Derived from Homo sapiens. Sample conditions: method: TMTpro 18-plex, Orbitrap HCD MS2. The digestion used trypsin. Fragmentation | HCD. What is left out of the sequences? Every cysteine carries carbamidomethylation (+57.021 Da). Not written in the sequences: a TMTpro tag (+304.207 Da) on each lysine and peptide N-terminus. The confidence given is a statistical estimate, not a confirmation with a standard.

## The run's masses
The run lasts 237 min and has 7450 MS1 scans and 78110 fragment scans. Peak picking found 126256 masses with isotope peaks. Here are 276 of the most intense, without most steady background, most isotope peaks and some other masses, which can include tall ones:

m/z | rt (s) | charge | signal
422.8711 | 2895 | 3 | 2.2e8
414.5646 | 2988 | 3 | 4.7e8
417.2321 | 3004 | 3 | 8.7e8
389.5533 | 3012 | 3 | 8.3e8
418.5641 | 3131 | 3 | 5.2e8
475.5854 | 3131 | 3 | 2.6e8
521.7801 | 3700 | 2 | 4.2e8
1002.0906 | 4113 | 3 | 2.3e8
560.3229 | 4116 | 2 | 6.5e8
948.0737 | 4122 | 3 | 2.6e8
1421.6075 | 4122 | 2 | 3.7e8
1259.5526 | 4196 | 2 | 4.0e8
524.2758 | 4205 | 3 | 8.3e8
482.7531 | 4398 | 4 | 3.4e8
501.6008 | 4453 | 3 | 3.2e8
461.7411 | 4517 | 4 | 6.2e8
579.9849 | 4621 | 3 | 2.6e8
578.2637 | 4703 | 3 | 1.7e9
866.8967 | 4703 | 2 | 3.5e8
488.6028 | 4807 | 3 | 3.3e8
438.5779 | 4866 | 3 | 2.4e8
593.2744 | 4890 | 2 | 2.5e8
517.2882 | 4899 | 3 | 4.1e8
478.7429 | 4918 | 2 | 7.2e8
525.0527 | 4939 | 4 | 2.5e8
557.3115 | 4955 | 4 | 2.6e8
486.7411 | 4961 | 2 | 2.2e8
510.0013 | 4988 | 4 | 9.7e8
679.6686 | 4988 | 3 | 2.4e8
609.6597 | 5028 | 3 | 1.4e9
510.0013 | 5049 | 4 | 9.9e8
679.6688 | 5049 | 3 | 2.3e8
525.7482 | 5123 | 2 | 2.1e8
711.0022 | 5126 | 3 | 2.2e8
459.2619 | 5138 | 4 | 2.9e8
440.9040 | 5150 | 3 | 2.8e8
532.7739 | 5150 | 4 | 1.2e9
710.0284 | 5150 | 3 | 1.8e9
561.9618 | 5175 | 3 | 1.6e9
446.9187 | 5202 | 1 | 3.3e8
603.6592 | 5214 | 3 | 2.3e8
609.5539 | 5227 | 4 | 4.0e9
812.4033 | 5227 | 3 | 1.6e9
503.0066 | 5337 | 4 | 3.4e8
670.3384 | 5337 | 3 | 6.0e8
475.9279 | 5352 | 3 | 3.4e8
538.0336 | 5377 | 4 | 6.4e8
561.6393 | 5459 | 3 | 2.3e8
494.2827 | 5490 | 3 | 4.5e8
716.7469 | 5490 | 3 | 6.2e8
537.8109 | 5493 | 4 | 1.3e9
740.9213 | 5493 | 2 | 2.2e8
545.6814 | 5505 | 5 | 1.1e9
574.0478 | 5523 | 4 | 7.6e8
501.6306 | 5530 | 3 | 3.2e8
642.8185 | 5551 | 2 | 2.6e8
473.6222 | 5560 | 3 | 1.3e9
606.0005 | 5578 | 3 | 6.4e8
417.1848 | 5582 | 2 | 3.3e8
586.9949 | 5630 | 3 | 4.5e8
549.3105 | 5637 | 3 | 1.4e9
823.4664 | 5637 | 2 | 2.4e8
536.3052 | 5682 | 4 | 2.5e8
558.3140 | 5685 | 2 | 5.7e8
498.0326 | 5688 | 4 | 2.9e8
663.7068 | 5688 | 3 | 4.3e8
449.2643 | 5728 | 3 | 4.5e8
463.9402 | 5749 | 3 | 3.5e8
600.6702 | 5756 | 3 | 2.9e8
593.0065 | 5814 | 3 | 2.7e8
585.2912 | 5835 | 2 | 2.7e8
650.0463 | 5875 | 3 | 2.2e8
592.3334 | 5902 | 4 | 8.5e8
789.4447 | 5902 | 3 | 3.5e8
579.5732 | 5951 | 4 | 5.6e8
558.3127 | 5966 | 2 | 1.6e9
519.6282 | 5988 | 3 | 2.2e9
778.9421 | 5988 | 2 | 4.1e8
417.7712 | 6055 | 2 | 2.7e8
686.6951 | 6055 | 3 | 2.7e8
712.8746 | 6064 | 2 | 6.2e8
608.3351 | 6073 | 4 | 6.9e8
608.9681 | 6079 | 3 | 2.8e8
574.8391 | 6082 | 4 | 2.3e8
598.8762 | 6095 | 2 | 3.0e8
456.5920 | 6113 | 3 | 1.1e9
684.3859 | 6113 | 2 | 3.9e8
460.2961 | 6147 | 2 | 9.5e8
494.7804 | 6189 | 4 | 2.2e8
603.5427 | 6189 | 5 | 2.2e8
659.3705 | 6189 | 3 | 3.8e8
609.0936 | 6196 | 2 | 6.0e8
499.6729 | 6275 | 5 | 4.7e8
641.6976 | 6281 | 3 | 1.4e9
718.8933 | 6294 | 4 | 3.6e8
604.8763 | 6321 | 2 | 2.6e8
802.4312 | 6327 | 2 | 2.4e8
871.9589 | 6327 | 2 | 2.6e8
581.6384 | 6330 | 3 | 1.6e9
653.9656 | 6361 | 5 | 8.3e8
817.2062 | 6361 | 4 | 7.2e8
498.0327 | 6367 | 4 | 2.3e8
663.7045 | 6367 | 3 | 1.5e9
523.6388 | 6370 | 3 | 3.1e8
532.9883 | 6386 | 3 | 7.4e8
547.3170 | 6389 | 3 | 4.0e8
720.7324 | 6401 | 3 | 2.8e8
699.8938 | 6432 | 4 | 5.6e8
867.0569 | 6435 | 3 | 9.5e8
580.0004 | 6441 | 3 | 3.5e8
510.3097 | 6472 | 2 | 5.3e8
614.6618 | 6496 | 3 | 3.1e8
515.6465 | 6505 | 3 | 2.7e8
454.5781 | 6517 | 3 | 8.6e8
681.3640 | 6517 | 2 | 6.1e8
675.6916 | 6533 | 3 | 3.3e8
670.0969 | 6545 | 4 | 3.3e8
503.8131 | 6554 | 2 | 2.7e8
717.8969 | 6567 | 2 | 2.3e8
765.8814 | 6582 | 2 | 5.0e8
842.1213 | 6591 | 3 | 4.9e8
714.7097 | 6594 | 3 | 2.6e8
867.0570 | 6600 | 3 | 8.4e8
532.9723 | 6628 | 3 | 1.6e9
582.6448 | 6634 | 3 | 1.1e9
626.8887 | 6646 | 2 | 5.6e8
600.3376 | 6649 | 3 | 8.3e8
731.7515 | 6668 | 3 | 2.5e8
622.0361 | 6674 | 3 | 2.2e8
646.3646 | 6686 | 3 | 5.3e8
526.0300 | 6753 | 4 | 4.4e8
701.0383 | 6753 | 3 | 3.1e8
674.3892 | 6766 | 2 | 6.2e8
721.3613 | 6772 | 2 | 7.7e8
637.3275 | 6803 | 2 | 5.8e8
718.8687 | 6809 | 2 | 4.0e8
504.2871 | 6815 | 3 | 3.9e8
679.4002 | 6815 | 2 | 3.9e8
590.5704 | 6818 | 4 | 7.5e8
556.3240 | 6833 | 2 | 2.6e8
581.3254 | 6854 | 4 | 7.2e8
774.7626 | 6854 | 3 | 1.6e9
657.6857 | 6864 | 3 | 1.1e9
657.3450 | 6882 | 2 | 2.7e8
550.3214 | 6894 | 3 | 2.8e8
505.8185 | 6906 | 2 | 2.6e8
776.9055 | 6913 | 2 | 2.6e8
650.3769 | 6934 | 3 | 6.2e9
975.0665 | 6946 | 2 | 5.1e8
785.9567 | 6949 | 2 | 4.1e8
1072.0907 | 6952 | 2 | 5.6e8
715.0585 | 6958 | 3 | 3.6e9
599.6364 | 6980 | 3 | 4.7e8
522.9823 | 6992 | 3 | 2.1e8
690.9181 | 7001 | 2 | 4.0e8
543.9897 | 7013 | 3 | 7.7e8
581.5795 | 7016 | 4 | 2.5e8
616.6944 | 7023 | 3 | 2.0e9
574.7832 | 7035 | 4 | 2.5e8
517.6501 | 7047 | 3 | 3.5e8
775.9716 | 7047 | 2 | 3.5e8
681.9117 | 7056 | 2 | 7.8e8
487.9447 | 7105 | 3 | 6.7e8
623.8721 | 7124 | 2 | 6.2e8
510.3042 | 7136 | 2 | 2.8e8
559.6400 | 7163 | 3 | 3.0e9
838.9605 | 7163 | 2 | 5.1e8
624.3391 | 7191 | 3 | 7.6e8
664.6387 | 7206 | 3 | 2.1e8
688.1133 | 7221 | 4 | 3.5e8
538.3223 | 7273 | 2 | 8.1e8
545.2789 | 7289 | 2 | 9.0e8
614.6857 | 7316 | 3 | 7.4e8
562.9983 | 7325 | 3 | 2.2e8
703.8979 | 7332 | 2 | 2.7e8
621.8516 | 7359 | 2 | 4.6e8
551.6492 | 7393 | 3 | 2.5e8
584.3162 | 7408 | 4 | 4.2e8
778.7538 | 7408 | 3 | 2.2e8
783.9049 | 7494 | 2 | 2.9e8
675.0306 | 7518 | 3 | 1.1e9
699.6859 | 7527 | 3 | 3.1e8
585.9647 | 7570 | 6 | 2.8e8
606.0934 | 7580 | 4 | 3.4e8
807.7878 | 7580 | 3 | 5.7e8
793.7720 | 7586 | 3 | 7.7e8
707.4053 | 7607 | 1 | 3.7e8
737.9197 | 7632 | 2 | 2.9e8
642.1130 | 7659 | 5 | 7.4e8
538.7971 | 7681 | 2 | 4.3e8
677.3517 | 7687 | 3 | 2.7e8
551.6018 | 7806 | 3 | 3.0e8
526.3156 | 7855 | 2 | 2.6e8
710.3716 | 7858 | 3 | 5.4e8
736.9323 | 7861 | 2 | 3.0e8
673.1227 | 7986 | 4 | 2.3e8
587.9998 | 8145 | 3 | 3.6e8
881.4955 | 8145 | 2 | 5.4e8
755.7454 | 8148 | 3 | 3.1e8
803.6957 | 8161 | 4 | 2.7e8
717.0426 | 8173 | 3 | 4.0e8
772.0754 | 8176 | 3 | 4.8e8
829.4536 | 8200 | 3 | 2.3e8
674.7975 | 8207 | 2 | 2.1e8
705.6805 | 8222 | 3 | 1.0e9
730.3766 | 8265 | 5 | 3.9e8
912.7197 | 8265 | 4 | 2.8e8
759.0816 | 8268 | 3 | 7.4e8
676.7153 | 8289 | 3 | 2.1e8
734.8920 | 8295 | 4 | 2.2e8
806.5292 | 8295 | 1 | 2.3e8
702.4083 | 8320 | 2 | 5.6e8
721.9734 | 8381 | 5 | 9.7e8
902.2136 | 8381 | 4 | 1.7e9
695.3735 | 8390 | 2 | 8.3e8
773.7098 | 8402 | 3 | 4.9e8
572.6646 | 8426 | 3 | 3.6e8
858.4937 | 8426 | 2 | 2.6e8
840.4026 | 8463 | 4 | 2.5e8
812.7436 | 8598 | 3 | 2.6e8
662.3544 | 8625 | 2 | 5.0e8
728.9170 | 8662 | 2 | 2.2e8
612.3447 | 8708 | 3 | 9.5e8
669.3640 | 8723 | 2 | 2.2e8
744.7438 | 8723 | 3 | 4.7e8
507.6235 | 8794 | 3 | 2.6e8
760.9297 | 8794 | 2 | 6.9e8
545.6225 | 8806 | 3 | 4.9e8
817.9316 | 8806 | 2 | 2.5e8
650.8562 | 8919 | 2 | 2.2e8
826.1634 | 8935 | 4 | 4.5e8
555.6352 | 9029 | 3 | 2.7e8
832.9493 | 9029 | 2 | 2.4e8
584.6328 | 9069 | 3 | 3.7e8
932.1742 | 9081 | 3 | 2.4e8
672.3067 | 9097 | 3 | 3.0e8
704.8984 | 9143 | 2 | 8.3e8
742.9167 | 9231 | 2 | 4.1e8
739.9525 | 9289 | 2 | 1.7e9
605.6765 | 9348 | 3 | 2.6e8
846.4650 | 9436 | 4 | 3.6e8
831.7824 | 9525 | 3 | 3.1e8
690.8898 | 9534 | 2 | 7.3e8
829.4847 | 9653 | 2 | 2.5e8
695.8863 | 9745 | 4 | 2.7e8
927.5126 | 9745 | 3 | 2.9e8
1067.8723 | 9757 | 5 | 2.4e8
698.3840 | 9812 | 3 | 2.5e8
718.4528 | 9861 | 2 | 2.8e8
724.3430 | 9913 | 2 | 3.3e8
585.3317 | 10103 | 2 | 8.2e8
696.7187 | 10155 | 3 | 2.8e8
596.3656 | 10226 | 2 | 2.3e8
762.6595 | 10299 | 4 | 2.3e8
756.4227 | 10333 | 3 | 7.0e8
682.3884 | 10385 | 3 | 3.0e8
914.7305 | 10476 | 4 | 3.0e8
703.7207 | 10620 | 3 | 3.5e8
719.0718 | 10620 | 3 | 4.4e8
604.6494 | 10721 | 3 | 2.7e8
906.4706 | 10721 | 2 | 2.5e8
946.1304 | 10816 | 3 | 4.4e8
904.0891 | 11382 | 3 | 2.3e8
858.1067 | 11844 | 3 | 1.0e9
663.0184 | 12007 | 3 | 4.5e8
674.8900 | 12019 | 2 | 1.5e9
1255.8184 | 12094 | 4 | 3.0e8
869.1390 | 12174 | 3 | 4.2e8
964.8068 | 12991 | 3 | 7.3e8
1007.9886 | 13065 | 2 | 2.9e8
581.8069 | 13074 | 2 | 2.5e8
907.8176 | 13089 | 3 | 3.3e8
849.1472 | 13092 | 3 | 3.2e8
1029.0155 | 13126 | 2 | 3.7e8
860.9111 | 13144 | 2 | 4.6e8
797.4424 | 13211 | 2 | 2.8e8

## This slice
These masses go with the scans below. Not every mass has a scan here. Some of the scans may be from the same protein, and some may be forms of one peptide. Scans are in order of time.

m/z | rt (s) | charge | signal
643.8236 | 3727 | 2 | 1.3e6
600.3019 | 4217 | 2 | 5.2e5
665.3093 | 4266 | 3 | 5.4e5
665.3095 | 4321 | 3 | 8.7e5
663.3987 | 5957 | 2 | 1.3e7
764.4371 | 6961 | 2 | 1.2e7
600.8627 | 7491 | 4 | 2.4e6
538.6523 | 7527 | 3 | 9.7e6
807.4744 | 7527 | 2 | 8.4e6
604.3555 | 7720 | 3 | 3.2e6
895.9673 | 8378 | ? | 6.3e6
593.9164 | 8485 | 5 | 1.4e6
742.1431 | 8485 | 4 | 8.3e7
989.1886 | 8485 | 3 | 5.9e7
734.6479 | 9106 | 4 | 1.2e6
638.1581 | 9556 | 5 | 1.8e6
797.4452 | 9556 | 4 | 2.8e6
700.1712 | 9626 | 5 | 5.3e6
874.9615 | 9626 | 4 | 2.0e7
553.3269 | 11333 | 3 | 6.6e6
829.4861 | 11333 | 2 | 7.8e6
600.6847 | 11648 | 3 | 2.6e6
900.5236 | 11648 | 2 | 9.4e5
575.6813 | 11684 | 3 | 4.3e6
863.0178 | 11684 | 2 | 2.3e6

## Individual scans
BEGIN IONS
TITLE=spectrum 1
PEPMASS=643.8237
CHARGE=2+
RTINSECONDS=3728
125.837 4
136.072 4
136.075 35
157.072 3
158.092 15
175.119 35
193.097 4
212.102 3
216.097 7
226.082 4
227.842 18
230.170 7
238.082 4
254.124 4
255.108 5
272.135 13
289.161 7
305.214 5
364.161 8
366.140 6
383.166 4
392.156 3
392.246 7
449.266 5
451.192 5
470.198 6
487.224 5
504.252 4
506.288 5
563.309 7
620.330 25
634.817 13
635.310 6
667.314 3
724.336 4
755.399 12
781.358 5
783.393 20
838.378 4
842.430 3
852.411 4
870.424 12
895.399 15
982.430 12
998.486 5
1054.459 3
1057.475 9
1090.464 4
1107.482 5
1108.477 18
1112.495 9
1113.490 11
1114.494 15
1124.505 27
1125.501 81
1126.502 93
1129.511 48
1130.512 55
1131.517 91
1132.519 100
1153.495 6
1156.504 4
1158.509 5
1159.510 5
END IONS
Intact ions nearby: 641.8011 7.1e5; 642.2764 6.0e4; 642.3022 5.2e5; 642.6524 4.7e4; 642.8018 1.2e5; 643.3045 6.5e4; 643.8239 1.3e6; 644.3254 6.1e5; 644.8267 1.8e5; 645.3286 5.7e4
Peak assignments:
175.119 y1
289.161 y2
504.252 y4
667.314 y5
724.336 y6
781.358 y7
838.378 y8
895.399 y9
392.246 b1
449.266 b2
506.288 b3
563.309 b4
620.330 b5
783.393 b6
870.424 b7
998.486 b8
158.092 y1-NH3
272.135 y2-NH3
487.224 y4-NH3
852.411 b7-H2O
755.399 a6
842.430 a7
634.817 precursor-H2O(2+)
635.310 precursor-NH3(2+)
136.075 imm(Y)
305.214 cleaved tag
Peptide: SGGGGYSQNR, very strong

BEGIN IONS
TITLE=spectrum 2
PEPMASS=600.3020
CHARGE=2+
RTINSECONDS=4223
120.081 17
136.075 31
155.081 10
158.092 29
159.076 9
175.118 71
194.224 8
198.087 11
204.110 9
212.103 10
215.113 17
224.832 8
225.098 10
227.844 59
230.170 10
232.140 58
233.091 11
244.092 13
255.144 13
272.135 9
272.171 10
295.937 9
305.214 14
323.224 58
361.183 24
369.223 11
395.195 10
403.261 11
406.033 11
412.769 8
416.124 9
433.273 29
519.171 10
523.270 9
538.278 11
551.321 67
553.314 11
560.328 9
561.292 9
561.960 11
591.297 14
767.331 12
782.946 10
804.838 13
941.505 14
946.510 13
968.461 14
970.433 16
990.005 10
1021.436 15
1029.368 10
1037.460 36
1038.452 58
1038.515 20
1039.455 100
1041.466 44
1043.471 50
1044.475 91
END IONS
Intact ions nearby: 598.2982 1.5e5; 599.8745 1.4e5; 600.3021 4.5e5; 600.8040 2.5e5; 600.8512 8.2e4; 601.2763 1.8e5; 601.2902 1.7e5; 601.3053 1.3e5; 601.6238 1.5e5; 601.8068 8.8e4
Peak assignments:
175.118 y1
232.140 y2
361.183 y3
767.331 y6
433.273 b1
968.461 b5
158.092 y1-NH3
215.113 y2-NH3
591.297 precursor-H2O(2+)
136.075 imm(Y)
305.214 cleaved tag
Peptide: QYNEEGR, weak

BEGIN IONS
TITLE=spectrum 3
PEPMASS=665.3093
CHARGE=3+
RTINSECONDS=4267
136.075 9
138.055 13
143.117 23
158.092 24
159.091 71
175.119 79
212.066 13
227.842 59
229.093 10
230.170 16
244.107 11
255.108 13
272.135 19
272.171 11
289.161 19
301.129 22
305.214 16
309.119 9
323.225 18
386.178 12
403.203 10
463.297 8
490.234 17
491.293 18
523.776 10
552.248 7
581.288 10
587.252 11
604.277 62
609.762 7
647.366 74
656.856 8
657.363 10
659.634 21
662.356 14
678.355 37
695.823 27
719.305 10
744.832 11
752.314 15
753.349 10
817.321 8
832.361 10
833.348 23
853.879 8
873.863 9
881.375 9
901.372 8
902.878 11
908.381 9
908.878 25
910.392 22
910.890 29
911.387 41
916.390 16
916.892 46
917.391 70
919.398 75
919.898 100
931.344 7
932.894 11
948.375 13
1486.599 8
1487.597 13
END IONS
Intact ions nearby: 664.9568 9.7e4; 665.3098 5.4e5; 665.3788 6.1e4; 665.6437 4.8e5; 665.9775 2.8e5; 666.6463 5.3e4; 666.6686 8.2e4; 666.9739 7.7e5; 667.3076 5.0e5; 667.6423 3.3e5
Peak assignments:
175.119 y1
289.161 y2
403.203 y3
490.234 y4
604.277 y5
719.305 y6
833.348 y7
948.375 y8
609.762 y10(2+)
752.314 y13(2+)
491.293 b1
662.356 b3
523.776 b6(2+)
581.288 b7(2+)
695.823 b9(2+)
158.092 y1-NH3
272.135 y2-NH3
386.178 y3-NH3
587.252 y5-NH3
931.344 y8-NH3
1486.599 y13-NH3
463.297 a1
659.634 precursor-NH3(3+)
159.091 imm(W)
305.214 cleaved tag
1487.597 y13-NH3 M+1
Peptide: WGNNNRDNN[+0.9840]NSNNR, very strong

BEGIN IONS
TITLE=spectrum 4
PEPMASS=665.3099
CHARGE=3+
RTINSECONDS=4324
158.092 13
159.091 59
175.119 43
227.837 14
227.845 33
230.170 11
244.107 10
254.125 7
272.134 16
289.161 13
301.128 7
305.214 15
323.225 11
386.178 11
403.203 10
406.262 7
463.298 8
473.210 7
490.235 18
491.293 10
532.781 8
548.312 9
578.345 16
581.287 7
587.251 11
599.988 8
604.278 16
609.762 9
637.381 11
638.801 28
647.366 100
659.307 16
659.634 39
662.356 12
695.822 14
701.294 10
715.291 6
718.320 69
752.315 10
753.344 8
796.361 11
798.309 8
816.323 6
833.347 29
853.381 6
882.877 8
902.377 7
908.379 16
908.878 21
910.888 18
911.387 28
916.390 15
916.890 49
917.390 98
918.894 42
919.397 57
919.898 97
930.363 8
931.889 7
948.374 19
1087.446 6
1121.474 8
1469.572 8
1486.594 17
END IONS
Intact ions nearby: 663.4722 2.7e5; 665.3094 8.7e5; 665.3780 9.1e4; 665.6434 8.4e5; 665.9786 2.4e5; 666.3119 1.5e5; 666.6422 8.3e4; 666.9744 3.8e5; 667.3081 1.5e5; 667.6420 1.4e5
Same precursor as scan 3. A modification may sit on another residue here, which would move the fragments between the two sites. Shared peaks include that scan's y2, y3, y4, y5, y7, y8, y10(2+) and y13(2+).
Peak assignments:
175.119 y1
289.161 y2
403.203 y3
490.235 y4
604.278 y5
718.320 y6
833.347 y7
948.374 y8
609.762 y10(2+)
752.315 y13(2+)
491.293 b1
548.312 b2
662.356 b3
581.287 b7(2+)
638.801 b8(2+)
695.822 b9(2+)
796.361 b11(2+)
853.381 b12(2+)
158.092 y1-NH3
272.134 y2-NH3
386.178 y3-NH3
473.210 y4-NH3
587.251 y5-NH3
701.294 y6-NH3
816.323 y7-NH3
930.363 y8-H2O
1087.446 y9-NH3
715.291 y12-NH3(2+)
1486.594 y13-NH3
463.298 a1
659.307 precursor-H2O(3+)
659.634 precursor-NH3(3+)
159.091 imm(W)
305.214 cleaved tag
Peptide: WGNNNRDN[+0.9840]NNSNNR, very strong

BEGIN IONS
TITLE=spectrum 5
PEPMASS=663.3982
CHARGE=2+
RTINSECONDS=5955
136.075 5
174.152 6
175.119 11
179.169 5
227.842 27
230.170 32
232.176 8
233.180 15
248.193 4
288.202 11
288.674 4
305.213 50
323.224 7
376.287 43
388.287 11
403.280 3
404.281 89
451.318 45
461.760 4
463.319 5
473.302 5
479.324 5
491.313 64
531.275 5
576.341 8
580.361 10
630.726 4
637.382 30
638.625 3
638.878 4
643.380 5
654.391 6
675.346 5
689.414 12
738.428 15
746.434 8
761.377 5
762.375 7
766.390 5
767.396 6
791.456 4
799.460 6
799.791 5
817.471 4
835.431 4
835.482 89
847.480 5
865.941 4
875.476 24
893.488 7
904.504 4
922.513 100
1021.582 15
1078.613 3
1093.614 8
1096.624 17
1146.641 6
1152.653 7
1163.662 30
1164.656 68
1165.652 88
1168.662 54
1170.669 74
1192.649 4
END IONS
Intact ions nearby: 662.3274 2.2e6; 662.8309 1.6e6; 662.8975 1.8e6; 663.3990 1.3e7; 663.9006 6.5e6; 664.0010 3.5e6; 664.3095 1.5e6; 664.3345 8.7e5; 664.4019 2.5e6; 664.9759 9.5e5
Peak assignments:
451.318 y1
580.361 y2
637.382 y3
738.428 y4
835.482 y5
922.513 y6
461.760 y6(2+)
404.281 b1
491.313 b2
689.414 b4
746.434 b5
875.476 b6
817.471 y5-H2O
904.504 y6-H2O
473.302 b2-H2O
376.287 a1
463.319 a2
847.480 a6
654.391 precursor-H2O(2+)
305.213 cleaved tag
Peptide: VSPTGEK, very strong

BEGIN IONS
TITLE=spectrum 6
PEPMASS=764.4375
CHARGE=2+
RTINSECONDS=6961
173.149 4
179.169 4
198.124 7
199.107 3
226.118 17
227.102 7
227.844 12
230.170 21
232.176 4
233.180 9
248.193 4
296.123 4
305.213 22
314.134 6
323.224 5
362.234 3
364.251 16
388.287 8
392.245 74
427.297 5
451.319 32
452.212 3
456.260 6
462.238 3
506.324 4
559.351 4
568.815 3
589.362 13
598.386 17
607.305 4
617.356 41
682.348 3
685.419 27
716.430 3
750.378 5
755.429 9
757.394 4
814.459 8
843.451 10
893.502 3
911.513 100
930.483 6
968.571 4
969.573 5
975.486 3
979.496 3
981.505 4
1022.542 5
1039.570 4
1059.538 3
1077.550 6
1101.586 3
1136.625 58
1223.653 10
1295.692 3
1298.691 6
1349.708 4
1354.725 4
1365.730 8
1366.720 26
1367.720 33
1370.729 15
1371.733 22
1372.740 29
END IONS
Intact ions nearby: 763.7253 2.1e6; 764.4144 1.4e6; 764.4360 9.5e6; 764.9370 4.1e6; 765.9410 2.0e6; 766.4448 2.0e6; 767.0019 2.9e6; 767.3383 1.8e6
Peak assignments:
451.319 y1
598.386 y2
685.419 y3
814.459 y4
911.513 y5
456.260 y5(2+)
1039.570 y6
1136.625 y7
568.815 y7(2+)
392.245 b1
617.356 b3
843.451 b5
930.483 b6
1077.550 b7
893.502 y5-H2O
1022.542 y6-NH3
1059.538 b7-H2O
364.251 a1
589.362 a3
755.429 precursor-H2O(2+)
198.124 internal PQ-CO
199.107 internal PE-CO
226.118 internal PQ
227.102 internal PE
296.123 internal PES-H2O
314.134 internal PES
452.212 internal PQPE
305.213 cleaved tag
Peptide: SPQPESFK, very strong

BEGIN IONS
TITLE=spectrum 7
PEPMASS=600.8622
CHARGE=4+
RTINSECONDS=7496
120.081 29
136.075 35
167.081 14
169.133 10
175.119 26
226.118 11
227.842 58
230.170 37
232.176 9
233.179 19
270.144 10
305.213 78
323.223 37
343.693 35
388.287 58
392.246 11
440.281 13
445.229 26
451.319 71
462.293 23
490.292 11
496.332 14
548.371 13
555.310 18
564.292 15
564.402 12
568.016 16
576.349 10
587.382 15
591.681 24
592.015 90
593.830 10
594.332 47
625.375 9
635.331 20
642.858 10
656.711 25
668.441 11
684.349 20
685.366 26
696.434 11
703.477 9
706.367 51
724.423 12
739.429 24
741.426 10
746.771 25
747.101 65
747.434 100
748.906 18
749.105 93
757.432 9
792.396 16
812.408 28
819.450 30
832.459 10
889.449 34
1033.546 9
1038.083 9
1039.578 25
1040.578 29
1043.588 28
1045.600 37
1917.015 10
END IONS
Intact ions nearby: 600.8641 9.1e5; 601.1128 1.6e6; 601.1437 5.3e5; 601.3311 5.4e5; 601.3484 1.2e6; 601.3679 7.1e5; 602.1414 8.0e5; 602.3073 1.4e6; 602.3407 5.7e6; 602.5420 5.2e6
Peak assignments:
451.319 y1
496.332 y6(2+)
625.375 y8(2+)
739.429 y10(2+)
832.459 y12(2+)
555.310 y12(3+)
462.293 b3(2+)
576.349 b5(2+)
748.906 b8(2+)
703.477 y3-NH3
305.213 cleaved tag
Peptide: KADVEEESLALRK, strong

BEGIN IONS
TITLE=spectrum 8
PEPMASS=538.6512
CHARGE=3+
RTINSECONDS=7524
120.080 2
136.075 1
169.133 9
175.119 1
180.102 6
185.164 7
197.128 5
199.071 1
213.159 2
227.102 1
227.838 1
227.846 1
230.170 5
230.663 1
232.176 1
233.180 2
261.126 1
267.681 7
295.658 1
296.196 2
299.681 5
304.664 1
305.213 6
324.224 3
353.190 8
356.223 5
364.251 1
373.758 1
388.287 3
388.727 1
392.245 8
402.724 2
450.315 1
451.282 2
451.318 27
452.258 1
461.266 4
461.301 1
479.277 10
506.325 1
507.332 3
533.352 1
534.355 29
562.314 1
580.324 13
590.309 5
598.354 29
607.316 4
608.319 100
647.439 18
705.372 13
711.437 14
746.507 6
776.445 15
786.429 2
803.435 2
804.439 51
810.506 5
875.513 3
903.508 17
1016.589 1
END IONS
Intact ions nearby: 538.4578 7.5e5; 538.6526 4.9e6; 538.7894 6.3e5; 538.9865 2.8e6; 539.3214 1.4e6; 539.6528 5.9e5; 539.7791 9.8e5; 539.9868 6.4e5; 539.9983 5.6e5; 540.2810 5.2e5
Peak assignments:
451.318 y1
598.354 y2
299.681 y2(2+)
711.437 y3
356.223 y3(2+)
810.506 y4
392.245 b1
479.277 b2
608.319 b3
705.372 b4
804.439 b5
903.508 b6
1016.589 b7
534.355 y2-CH4SO
267.681 y2-CH4SO(2+)
647.439 y3-CH4SO
324.224 y3-CH4SO(2+)
746.507 y4-CH4SO
461.266 b2-H2O
590.309 b3-H2O
786.429 b5-H2O
364.251 a1
451.282 a2
580.324 a3
776.445 a5
875.513 a6
169.133 internal PV-CO
185.164 internal VI-CO
197.128 internal PV
213.159 internal VI
227.102 internal EP
261.126 internal IM[+15.9949]
296.196 internal PVV
305.213 cleaved tag
Peptide: SSEPVVIM[+15.9949]K, very strong

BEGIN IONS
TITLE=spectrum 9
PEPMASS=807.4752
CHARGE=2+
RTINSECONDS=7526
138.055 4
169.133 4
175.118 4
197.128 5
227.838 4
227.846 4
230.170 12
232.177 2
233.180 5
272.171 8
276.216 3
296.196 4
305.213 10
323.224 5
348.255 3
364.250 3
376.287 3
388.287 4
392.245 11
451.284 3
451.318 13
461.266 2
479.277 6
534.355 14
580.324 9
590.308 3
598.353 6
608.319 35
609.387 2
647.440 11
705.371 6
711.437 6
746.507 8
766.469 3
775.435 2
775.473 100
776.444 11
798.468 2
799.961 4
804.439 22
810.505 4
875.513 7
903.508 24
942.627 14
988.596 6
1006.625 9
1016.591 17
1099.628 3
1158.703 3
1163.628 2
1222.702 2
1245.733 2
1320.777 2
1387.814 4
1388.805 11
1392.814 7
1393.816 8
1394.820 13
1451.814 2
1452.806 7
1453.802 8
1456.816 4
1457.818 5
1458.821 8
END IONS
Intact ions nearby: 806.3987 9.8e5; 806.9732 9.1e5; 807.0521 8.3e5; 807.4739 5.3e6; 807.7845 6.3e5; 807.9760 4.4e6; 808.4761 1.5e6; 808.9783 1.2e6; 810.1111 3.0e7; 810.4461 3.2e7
The same neutral mass as scan 8, in a different charge state and at about the same time. Recurring here: that scan's b4, b5, b6, b7, y1, y2, y3 and y4.
Peak assignments:
451.318 y1
598.353 y2
711.437 y3
810.505 y4
1006.625 y6
1222.702 y8
392.245 b1
479.277 b2
608.319 b3
705.371 b4
804.439 b5
903.508 b6
1016.591 b7
1163.628 b8
534.355 y2-CH4SO
647.440 y3-CH4SO
746.507 y4-CH4SO
942.627 y6-CH4SO
1158.703 y8-CH4SO
461.266 b2-H2O
590.308 b3-H2O
1099.628 b8-CH4SO
364.250 a1
451.284 a2
580.324 a3
776.444 a5
875.513 a6
988.596 a7
775.473 precursor-CH4SO(2+)
798.468 precursor-H2O(2+)
296.196 internal PVV
305.213 cleaved tag
Peptide: SSEPVVIM[+15.9949]K, very strong

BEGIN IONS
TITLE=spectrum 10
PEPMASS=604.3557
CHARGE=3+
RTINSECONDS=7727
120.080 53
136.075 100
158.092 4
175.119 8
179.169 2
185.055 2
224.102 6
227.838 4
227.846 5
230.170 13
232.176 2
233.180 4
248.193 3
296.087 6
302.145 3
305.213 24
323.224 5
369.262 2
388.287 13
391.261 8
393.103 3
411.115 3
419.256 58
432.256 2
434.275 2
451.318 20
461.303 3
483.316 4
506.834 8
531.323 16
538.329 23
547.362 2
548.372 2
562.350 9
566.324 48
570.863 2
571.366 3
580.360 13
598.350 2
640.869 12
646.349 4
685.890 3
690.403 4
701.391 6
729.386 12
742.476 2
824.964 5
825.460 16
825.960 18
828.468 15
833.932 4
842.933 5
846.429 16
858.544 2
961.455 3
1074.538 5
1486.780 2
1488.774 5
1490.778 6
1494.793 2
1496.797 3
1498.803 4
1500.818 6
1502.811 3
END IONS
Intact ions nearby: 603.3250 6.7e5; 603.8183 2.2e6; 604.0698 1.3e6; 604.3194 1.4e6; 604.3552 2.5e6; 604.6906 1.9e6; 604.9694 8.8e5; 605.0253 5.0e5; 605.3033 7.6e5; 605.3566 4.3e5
Peak assignments:
175.119 y1
432.256 y4
531.323 y5
646.349 y6
846.429 y8
961.455 y9
1074.538 y10
369.262 b1(2+)
483.316 b3(2+)
640.869 b6(2+)
690.403 b7(2+)
158.092 y1-NH3
302.145 y3-NH3
598.350 precursor-H2O(3+)
305.213 cleaved tag
Peptide: KLDAEDVIGSR, strong

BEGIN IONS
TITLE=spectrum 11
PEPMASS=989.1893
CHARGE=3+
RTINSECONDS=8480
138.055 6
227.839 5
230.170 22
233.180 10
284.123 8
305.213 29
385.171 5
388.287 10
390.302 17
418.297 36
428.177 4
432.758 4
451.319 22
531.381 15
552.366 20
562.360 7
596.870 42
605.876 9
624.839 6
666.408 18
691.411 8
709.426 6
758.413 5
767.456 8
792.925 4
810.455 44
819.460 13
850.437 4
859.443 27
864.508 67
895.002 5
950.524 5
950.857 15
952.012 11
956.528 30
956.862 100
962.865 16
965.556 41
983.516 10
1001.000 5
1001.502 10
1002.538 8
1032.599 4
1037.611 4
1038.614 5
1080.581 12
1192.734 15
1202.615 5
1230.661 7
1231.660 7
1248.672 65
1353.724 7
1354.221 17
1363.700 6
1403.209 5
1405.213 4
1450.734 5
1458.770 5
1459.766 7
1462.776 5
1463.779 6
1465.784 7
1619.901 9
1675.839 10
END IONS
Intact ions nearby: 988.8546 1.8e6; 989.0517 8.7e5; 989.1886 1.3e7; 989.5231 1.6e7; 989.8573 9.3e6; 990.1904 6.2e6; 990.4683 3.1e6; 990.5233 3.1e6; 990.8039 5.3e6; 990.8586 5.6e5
Peak assignments:
451.319 y1
552.366 y2
666.408 y3
767.456 y4
864.508 y5
432.758 y5(2+)
965.556 y6
1080.581 y7
1248.672 y9
624.839 y9(2+)
1363.700 y10
1450.734 y11
1675.839 y13
418.297 b1
531.381 b2
691.411 b3
562.360 b4(2+)
758.413 b7(2+)
859.443 b9(2+)
1001.000 b12(2+)
1230.661 y9-H2O
1192.734 b5-H3PO4
596.870 b5-H3PO4(2+)
709.426 b7-H3PO4(2+)
792.925 b8-H2O(2+)
1619.901 b9-H3PO4
810.455 b9-H3PO4(2+)
850.437 b9-H2O(2+)
952.012 b12-H3PO4(2+)
1002.538 b13-H3PO4(2+)
390.302 a1
956.528 precursor-H3PO4(3+)
983.516 precursor-NH3(3+)
284.123 internal DPA
385.171 internal PADT
428.177 internal PQSD
305.213 cleaved tag
956.862 precursor-H3PO4(3+) M+1
1001.502 b12(2+) M+1
1231.660 y9-H2O M+1
Peptide: ILCKS[+79.9663]PQSDPADTPTNTK, very strong

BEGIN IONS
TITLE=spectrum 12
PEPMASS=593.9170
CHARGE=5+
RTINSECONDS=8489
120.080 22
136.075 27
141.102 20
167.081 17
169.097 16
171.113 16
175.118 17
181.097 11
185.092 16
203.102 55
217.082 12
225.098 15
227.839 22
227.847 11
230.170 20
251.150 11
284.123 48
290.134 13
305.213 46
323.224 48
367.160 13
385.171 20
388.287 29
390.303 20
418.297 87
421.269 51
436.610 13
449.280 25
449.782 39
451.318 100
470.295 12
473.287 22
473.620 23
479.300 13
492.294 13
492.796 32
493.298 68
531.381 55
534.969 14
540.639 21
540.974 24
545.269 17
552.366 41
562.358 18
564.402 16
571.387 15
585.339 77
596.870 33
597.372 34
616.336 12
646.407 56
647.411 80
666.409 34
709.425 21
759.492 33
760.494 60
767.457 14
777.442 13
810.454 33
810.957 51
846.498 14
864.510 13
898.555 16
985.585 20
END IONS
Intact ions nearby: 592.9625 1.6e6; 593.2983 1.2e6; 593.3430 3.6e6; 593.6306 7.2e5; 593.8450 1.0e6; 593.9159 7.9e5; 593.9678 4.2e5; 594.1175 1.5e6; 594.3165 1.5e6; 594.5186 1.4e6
The same neutral mass as scan 11, in a different charge state and at about the same time. Shared peaks include that scan's b1, b2, b4(2+), y1, y2, y3, y4 and y5.
Peak assignments:
451.318 y1
552.366 y2
666.409 y3
767.457 y4
864.510 y5
418.297 b1
531.381 b2
562.358 b4(2+)
846.498 y5-H2O
596.870 b5-H3PO4(2+)
709.425 b7-H3PO4(2+)
810.454 b9-H3PO4(2+)
390.303 a1
284.123 internal DPA
385.171 internal PADT
305.213 cleaved tag
597.372 b5-H3PO4(2+) M+1
810.957 b9-H3PO4(2+) M+1
Peptide: ILCKS[+79.9663]PQSDPADTPTNTK, very strong

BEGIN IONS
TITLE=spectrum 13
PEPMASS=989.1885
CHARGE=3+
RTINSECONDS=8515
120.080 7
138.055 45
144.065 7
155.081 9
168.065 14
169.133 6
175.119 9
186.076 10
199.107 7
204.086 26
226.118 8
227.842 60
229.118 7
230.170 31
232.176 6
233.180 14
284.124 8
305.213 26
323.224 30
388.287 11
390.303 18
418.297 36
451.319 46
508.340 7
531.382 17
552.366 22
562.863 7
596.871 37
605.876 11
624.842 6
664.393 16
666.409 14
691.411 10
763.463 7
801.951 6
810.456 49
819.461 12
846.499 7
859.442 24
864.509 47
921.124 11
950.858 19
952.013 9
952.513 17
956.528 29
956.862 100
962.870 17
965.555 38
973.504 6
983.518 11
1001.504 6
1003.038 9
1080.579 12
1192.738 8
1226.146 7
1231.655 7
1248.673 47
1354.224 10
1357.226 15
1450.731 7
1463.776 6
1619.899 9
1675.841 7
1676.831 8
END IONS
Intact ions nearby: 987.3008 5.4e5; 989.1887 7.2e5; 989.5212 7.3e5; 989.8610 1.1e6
The same precursor as scan 11. Shared peaks include scan 11's y3, y5, y6, y7, y9, y9(2+), y11 and y13.
Peak assignments:
451.319 y1
552.366 y2
666.409 y3
864.509 y5
965.555 y6
1080.579 y7
1248.673 y9
624.842 y9(2+)
1450.731 y11
1675.841 y13
418.297 b1
531.382 b2
691.411 b3
859.442 b9(2+)
846.499 y5-H2O
1231.655 y9-NH3
1192.738 b5-H3PO4
596.871 b5-H3PO4(2+)
1619.899 b9-H3PO4
810.456 b9-H3PO4(2+)
952.013 b12-H3PO4(2+)
390.303 a1
956.528 precursor-H3PO4(3+)
983.518 precursor-NH3(3+)
199.107 internal TP
226.118 internal PQ
284.124 internal DPA
305.213 cleaved tag
952.513 b12-H3PO4(2+) M+1
1676.831 y13 M+1
Peptide: ILCKS[+79.9663]PQSDPADTPTNTK, very strong

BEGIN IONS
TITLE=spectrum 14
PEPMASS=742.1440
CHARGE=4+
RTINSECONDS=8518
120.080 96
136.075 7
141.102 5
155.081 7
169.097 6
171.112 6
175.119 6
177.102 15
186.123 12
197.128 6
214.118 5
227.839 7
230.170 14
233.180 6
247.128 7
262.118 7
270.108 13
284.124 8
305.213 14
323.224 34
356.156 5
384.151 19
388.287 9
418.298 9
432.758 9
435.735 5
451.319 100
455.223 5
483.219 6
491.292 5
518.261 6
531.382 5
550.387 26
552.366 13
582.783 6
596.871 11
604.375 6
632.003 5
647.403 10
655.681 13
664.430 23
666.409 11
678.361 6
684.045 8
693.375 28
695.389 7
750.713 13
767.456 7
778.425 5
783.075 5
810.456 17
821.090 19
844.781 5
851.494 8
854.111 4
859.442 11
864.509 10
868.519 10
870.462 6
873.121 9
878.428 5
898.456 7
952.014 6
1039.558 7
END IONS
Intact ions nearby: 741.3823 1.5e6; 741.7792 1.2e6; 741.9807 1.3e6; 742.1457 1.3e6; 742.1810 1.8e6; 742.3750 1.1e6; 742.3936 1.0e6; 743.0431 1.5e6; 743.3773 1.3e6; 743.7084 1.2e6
Same neutral mass as scan 11, at another charge. Recurring here: scan 11's b2, b9(2+), y1, y2, y3, y4, y5 and y5(2+).
Peak assignments:
451.319 y1
552.366 y2
666.409 y3
767.456 y4
864.509 y5
432.758 y5(2+)
418.298 b1
531.382 b2
859.442 b9(2+)
596.871 b5-H3PO4(2+)
810.456 b9-H3PO4(2+)
952.014 b12-H3PO4(2+)
284.124 internal DPA
305.213 cleaved tag
Peptide: ILCKS[+79.9663]PQSDPADTPTNTK, strong

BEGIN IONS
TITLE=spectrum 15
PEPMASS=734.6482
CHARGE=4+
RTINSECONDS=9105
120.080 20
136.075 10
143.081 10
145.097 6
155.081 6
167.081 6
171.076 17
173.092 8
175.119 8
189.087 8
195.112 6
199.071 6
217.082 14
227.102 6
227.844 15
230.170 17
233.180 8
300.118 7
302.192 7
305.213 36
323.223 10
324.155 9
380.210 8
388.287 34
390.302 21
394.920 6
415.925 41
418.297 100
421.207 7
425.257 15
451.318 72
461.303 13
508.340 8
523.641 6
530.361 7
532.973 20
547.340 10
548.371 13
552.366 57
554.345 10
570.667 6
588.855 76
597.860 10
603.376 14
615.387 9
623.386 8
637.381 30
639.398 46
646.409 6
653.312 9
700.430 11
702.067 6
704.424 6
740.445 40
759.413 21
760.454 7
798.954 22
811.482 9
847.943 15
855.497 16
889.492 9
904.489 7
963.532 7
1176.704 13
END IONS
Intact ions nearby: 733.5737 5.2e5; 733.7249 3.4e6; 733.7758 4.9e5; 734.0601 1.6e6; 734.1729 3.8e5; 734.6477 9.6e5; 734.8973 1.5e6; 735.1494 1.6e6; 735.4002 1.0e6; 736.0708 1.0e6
Peak assignments:
451.318 y1
552.366 y2
639.398 y3
740.445 y4
811.482 y5
418.297 b1
554.345 b4(2+)
847.943 b9(2+)
904.489 b10(2+)
1176.704 b5-H3PO4
588.855 b5-H3PO4(2+)
637.381 b6-H3PO4(2+)
798.954 b9-H3PO4(2+)
855.497 b10-H3PO4(2+)
963.532 b12-H3PO4(2+)
390.302 a1
145.097 internal TA-CO
155.081 internal TA-H2O
171.076 internal TS-H2O
173.092 internal TA
189.087 internal TS
195.112 internal PP
199.071 internal TD-H2O
217.082 internal TD
227.102 internal PE
324.155 internal PPE
421.207 internal PPPE
653.312 internal PPELTD
305.213 cleaved tag
Peptide: IPCKS[+79.9663]PPPELTDTATSTK, very strong

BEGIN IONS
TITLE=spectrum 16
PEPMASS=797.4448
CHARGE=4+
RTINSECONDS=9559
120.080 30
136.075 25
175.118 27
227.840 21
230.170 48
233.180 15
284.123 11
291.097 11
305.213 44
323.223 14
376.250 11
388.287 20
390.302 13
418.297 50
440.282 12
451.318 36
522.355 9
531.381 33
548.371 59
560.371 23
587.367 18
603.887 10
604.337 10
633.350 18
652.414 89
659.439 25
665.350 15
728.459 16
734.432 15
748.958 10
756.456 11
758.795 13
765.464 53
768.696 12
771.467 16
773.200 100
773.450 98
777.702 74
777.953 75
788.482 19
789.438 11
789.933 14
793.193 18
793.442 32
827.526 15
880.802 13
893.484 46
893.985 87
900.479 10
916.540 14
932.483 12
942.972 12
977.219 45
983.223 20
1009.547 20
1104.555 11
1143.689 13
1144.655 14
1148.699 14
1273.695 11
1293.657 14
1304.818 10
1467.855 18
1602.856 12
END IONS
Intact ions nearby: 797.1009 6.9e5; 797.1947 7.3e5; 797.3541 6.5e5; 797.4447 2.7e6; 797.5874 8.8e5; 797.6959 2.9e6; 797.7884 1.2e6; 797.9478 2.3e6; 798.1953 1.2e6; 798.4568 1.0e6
Peak assignments:
451.318 y1
548.371 y2
603.887 y5(2+)
652.414 y6(2+)
418.297 b1
531.381 b2
659.439 b3
788.482 b4
916.540 b5
1144.655 b7
1273.695 b8
893.484 b13-H3PO4(2+)
390.302 a1
793.193 precursor-NH3(4+)
756.456 internal PPEK
305.213 cleaved tag
793.442 precursor-NH3(4+) M+1
893.985 b13-H3PO4(2+) M+1
Peptide: LLQEQLDEISSRS[+79.9663]PPEKPK, strong

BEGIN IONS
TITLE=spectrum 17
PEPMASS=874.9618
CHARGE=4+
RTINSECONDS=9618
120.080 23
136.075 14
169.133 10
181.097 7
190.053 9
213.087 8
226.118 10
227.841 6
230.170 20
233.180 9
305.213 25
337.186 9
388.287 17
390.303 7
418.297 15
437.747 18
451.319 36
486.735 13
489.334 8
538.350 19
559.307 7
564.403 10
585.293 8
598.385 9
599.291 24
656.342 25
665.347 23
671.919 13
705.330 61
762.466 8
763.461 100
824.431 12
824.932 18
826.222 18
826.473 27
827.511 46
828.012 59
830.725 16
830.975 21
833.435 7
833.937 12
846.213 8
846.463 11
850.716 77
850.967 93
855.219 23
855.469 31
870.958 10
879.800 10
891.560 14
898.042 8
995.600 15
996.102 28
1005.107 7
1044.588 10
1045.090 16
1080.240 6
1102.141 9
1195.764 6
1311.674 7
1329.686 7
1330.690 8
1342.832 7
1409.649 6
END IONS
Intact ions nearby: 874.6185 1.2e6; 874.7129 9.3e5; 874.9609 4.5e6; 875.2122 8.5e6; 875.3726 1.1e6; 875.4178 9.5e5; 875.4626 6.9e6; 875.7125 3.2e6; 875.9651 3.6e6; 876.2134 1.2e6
Peak assignments:
451.319 y1
538.350 y2
763.461 y4
1195.764 y5
598.385 y5(2+)
1342.832 y6
671.919 y6(2+)
827.511 y9(2+)
1044.588 y13(2+)
418.297 b1
489.334 b2
486.735 b5(2+)
599.291 b7(2+)
1409.649 b9
705.330 b9(2+)
995.600 y13-H3PO4(2+)
437.747 b5-H3PO4(2+)
1311.674 b9-H3PO4
656.342 b9-H3PO4(2+)
390.303 a1
891.560 internal PTIFK
120.080 imm(F)
305.213 cleaved tag
828.012 y9(2+) M+1
996.102 y13-H3PO4(2+) M+1
1045.090 y13(2+) M+1
Peptide: IACRS[+79.9663]PQPDPVGT[+79.9663]PTIFKPQSK, strong

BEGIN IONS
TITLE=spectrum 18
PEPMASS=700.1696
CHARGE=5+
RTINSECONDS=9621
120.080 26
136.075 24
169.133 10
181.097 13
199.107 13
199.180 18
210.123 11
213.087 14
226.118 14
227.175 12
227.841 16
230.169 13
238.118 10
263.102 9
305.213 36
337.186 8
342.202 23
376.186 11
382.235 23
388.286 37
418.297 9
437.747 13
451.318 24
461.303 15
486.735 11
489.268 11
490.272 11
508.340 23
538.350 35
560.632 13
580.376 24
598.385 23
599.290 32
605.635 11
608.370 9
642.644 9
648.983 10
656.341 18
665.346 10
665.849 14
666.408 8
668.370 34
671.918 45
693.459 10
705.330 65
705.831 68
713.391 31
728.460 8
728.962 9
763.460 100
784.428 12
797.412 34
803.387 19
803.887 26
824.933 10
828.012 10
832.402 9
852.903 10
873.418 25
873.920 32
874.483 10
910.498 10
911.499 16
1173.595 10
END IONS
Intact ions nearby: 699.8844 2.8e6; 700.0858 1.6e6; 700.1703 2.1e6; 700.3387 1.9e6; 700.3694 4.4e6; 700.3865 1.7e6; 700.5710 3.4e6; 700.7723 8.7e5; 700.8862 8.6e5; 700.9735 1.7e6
The same neutral mass as scan 17, in a different charge state and at about the same time. The peaks in common include scan 17's b5(2+), b7(2+), b9(2+), y1, y2, y4, y5(2+) and y6(2+).
Peak assignments:
451.318 y1
538.350 y2
666.408 y3
763.460 y4
382.235 y4(2+)
598.385 y5(2+)
671.918 y6(2+)
728.460 y7(2+)
418.297 b1
486.735 b5(2+)
599.290 b7(2+)
705.330 b9(2+)
803.387 b11(2+)
874.483 b5-H3PO4
437.747 b5-H3PO4(2+)
656.341 b9-H3PO4(2+)
873.418 b13-H3PO4(2+)
693.459 internal IFK
120.080 imm(F)
305.213 cleaved tag
705.831 b9(2+) M+1
728.962 y7(2+) M+1
803.887 b11(2+) M+1
873.920 b13-H3PO4(2+) M+1
Peptide: IACRS[+79.9663]PQPDPVGT[+79.9663]PTIFKPQSK, strong

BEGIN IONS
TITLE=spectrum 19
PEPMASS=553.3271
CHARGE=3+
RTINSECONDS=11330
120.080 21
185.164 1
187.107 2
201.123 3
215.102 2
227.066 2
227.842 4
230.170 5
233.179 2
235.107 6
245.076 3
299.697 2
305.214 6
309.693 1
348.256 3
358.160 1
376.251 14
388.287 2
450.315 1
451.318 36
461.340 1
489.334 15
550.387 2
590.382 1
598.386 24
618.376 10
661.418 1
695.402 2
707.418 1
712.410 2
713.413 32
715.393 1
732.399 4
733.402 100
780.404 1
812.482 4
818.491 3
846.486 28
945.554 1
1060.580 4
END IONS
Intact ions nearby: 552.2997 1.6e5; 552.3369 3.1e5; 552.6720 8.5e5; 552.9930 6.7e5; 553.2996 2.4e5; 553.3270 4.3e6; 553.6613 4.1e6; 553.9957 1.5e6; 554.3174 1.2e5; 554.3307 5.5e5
Peak assignments:
451.318 y1
598.386 y2
299.697 y2(2+)
713.413 y3
812.482 y4
376.251 b1
489.334 b2
618.376 b3
733.402 b4
846.486 b5
945.554 b6
1060.580 b7
695.402 y3-H2O
715.393 b4-H2O
348.256 a1
461.340 a2
590.382 a3
818.491 a5
187.107 internal VD-CO
215.102 internal VD
227.066 internal ED-H2O
245.076 internal ED
358.160 internal LED
120.080 imm(F)
305.214 cleaved tag
Peptide: ALEDLVDFK, very strong

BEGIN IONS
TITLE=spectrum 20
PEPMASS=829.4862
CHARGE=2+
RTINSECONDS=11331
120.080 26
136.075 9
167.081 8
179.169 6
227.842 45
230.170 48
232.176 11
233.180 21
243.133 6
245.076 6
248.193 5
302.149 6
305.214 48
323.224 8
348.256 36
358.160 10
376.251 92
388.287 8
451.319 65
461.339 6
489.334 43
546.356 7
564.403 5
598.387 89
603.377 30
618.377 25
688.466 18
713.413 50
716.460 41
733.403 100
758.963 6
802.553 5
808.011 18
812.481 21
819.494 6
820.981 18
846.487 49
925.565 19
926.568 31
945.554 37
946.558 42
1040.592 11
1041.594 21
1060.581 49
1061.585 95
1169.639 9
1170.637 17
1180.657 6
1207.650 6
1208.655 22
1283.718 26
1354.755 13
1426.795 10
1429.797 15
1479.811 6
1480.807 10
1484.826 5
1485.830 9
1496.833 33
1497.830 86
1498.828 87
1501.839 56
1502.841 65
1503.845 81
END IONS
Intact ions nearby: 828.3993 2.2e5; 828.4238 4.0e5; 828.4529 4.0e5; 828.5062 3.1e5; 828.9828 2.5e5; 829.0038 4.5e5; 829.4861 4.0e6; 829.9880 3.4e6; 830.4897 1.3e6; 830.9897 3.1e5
Same neutral mass as scan 19, in a different charge state and at about the same time. Shared peaks include scan 19's b4, b5, b6, b7, y1, y2, y3 and y4.
Peak assignments:
451.319 y1
598.387 y2
713.413 y3
812.481 y4
925.565 y5
1040.592 y6
1169.639 y7
376.251 b1
489.334 b2
618.377 b3
733.403 b4
846.487 b5
945.554 b6
1060.581 b7
1207.650 b8
348.256 a1
461.339 a2
243.133 internal LE
245.076 internal ED
358.160 internal LED
120.080 imm(F)
305.214 cleaved tag
946.558 b6 M+1
Peptide: ALEDLVDFK, very strong

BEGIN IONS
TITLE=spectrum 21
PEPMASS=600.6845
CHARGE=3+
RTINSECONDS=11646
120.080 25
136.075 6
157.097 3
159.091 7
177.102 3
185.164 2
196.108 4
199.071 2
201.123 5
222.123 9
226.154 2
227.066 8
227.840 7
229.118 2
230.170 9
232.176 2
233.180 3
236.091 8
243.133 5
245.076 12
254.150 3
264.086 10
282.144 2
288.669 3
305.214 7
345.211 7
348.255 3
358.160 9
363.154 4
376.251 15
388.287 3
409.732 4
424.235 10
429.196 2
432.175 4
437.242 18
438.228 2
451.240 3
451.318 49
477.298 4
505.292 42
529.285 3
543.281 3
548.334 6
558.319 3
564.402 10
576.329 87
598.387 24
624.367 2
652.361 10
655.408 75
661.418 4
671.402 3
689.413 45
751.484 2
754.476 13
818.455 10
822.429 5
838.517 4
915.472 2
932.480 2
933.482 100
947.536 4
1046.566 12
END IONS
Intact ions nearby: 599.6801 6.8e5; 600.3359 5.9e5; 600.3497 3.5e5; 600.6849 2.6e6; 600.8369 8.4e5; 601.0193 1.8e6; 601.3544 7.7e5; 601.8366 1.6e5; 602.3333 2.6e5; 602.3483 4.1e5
Peak assignments:
451.318 y1
598.387 y2
655.408 y3
754.476 y4
376.251 b1
505.292 b2
576.329 b3
689.413 b4
818.455 b5
933.482 b6
1046.566 b7
558.319 b3-H2O
671.402 b4-H2O
915.472 b6-H2O
348.255 a1
477.298 a2
548.334 a3
661.418 a4
157.097 internal VG
201.123 internal DL-CO
227.066 internal ED-H2O
229.118 internal DL
243.133 internal LE
245.076 internal ED
358.160 internal LED
429.196 internal ALED
120.080 imm(F)
305.214 cleaved tag
Peptide: AEALEDLVGFK, very strong

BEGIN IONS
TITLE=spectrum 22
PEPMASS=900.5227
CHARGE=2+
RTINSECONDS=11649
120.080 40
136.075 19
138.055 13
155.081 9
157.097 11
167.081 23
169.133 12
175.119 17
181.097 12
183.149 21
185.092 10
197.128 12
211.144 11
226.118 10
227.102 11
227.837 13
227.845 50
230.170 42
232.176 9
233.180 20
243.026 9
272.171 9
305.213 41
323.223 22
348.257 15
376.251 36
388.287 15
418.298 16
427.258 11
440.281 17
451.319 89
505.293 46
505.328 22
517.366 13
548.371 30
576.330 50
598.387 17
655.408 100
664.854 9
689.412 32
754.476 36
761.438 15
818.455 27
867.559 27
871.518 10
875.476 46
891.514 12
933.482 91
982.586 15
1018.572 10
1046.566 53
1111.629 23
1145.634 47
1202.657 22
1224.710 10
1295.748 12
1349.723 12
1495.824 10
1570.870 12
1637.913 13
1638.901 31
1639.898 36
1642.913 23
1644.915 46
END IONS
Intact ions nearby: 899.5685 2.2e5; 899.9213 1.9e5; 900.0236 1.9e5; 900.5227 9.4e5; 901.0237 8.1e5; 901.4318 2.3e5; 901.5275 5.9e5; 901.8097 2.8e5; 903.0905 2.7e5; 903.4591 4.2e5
Same neutral mass as scan 21, in a different charge state and at about the same time. The peaks in common include scan 21's b4, b5, b6, b7, y1, y2, y3 and y4.
Peak assignments:
451.319 y1
598.387 y2
655.408 y3
754.476 y4
867.559 y5
982.586 y6
1111.629 y7
1224.710 y8
1295.748 y9
376.251 b1
505.293 b2
576.330 b3
689.412 b4
818.455 b5
933.482 b6
1046.566 b7
1145.634 b8
1202.657 b9
1349.723 b10
348.257 a1
1018.572 a7
891.514 precursor-H2O(2+)
157.097 internal VG
120.080 imm(F)
305.213 cleaved tag
Peptide: AEALEDLVGFK, very strong

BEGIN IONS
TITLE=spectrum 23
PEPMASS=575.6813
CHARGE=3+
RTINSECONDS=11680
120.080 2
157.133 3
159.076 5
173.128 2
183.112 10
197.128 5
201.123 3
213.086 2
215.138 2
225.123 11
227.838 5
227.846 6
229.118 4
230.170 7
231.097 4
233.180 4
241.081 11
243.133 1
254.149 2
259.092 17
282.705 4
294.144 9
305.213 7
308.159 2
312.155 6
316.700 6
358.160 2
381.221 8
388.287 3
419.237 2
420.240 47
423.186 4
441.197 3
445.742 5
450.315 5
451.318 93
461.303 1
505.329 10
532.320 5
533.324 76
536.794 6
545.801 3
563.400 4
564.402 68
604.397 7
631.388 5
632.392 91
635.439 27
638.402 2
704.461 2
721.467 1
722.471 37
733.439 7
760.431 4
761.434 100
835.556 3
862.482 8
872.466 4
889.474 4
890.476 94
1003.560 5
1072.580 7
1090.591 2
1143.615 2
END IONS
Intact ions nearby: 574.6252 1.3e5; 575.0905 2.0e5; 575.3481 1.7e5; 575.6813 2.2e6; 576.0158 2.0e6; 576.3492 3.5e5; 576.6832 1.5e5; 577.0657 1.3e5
Peak assignments:
451.318 y1
564.402 y2
282.705 y2(2+)
635.439 y3
722.471 y4
835.556 y5
420.240 b1
533.324 b2
632.392 b3
761.434 b4
890.476 b5
1003.560 b6
1090.591 b7
704.461 y4-H2O
872.466 b5-H2O
1072.580 b7-H2O
1143.615 b8-H2O
505.329 a2
604.397 a3
733.439 a4
862.482 a5
159.076 internal SA
173.128 internal LS-CO
183.112 internal LS-H2O
201.123 internal LS
215.138 internal EL-CO
225.123 internal EL-H2O
229.118 internal VE
231.097 internal EE-CO
241.081 internal EE-H2O
243.133 internal EL
259.092 internal EE
358.160 internal VEE
305.213 cleaved tag
Peptide: DIVEELSALK, very strong

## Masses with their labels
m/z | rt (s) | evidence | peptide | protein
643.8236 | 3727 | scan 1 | SGGGGYSQNR | HNRNPUL1
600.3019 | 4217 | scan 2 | QYNEEGR (only a guess) | HNRNPUL1, if the peptide is right
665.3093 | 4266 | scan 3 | WGNNNRDNN[+0.9840]NSNNR | HNRNPUL1
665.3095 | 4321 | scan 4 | WGNNNRDN[+0.9840]NNSNNR | HNRNPUL1
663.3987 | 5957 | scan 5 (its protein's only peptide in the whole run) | VSPTGEK | NDUFS6 (rests on one peptide)
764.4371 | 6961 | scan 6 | SPQPESFK | MKI67
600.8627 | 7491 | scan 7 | KADVEEESLALRK | MKI67
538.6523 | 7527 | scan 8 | SSEPVVIM[+15.9949]K | MKI67
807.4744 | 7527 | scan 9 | SSEPVVIM[+15.9949]K | MKI67
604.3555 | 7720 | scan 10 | KLDAEDVIGSR | MKI67
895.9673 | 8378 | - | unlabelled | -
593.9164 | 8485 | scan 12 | ILCKS[+79.9663]PQSDPADTPTNTK | MKI67
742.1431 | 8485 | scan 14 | ILCKS[+79.9663]PQSDPADTPTNTK | MKI67
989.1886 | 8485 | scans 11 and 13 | ILCKS[+79.9663]PQSDPADTPTNTK | MKI67
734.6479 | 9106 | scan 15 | IPCKS[+79.9663]PPPELTDTATSTK | MKI67
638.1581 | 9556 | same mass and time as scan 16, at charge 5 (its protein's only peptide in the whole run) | LLQEQLDEISSRS[+79.9663]PPEKPK | ZFYVE26 (rests on one peptide)
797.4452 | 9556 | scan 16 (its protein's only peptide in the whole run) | LLQEQLDEISSRS[+79.9663]PPEKPK | ZFYVE26 (rests on one peptide)
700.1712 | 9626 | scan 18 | IACRS[+79.9663]PQPDPVGT[+79.9663]PTIFKPQSK | MKI67
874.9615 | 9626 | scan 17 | IACRS[+79.9663]PQPDPVGT[+79.9663]PTIFKPQSK | MKI67
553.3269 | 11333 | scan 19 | ALEDLVDFK | MKI67
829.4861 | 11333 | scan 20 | ALEDLVDFK | MKI67
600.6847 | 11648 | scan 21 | AEALEDLVGFK | MKI67
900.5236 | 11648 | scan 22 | AEALEDLVGFK | MKI67
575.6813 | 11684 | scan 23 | DIVEELSALK | MKI67
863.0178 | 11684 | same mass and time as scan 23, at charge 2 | DIVEELSALK | MKI67

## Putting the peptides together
- Scans 1, 3 and 4: 2 peptides of Heterogeneous nuclear ribonucleoprotein U-like protein 1 (HNRNPUL1, Q9BUJ2). These scans cover residues 662-685 of its 856 residues. Scan 2 may belong here too.
- Scans 6, 7, 8, 9, 10, 11, 12, 13, 14, 15, 17, 18, 19, 20, 21, 22 and 23: 10 peptides of Proliferation marker protein Ki-67 (MKI67, P46013). These scans cover residues 1857-1874, 2129-2138, 2219-2240, 2245-2257, 2431-2441, 2466-2473, 2555-2563, 2584-2601, 2892-2902 and 3041-3049 of its 3256 residues.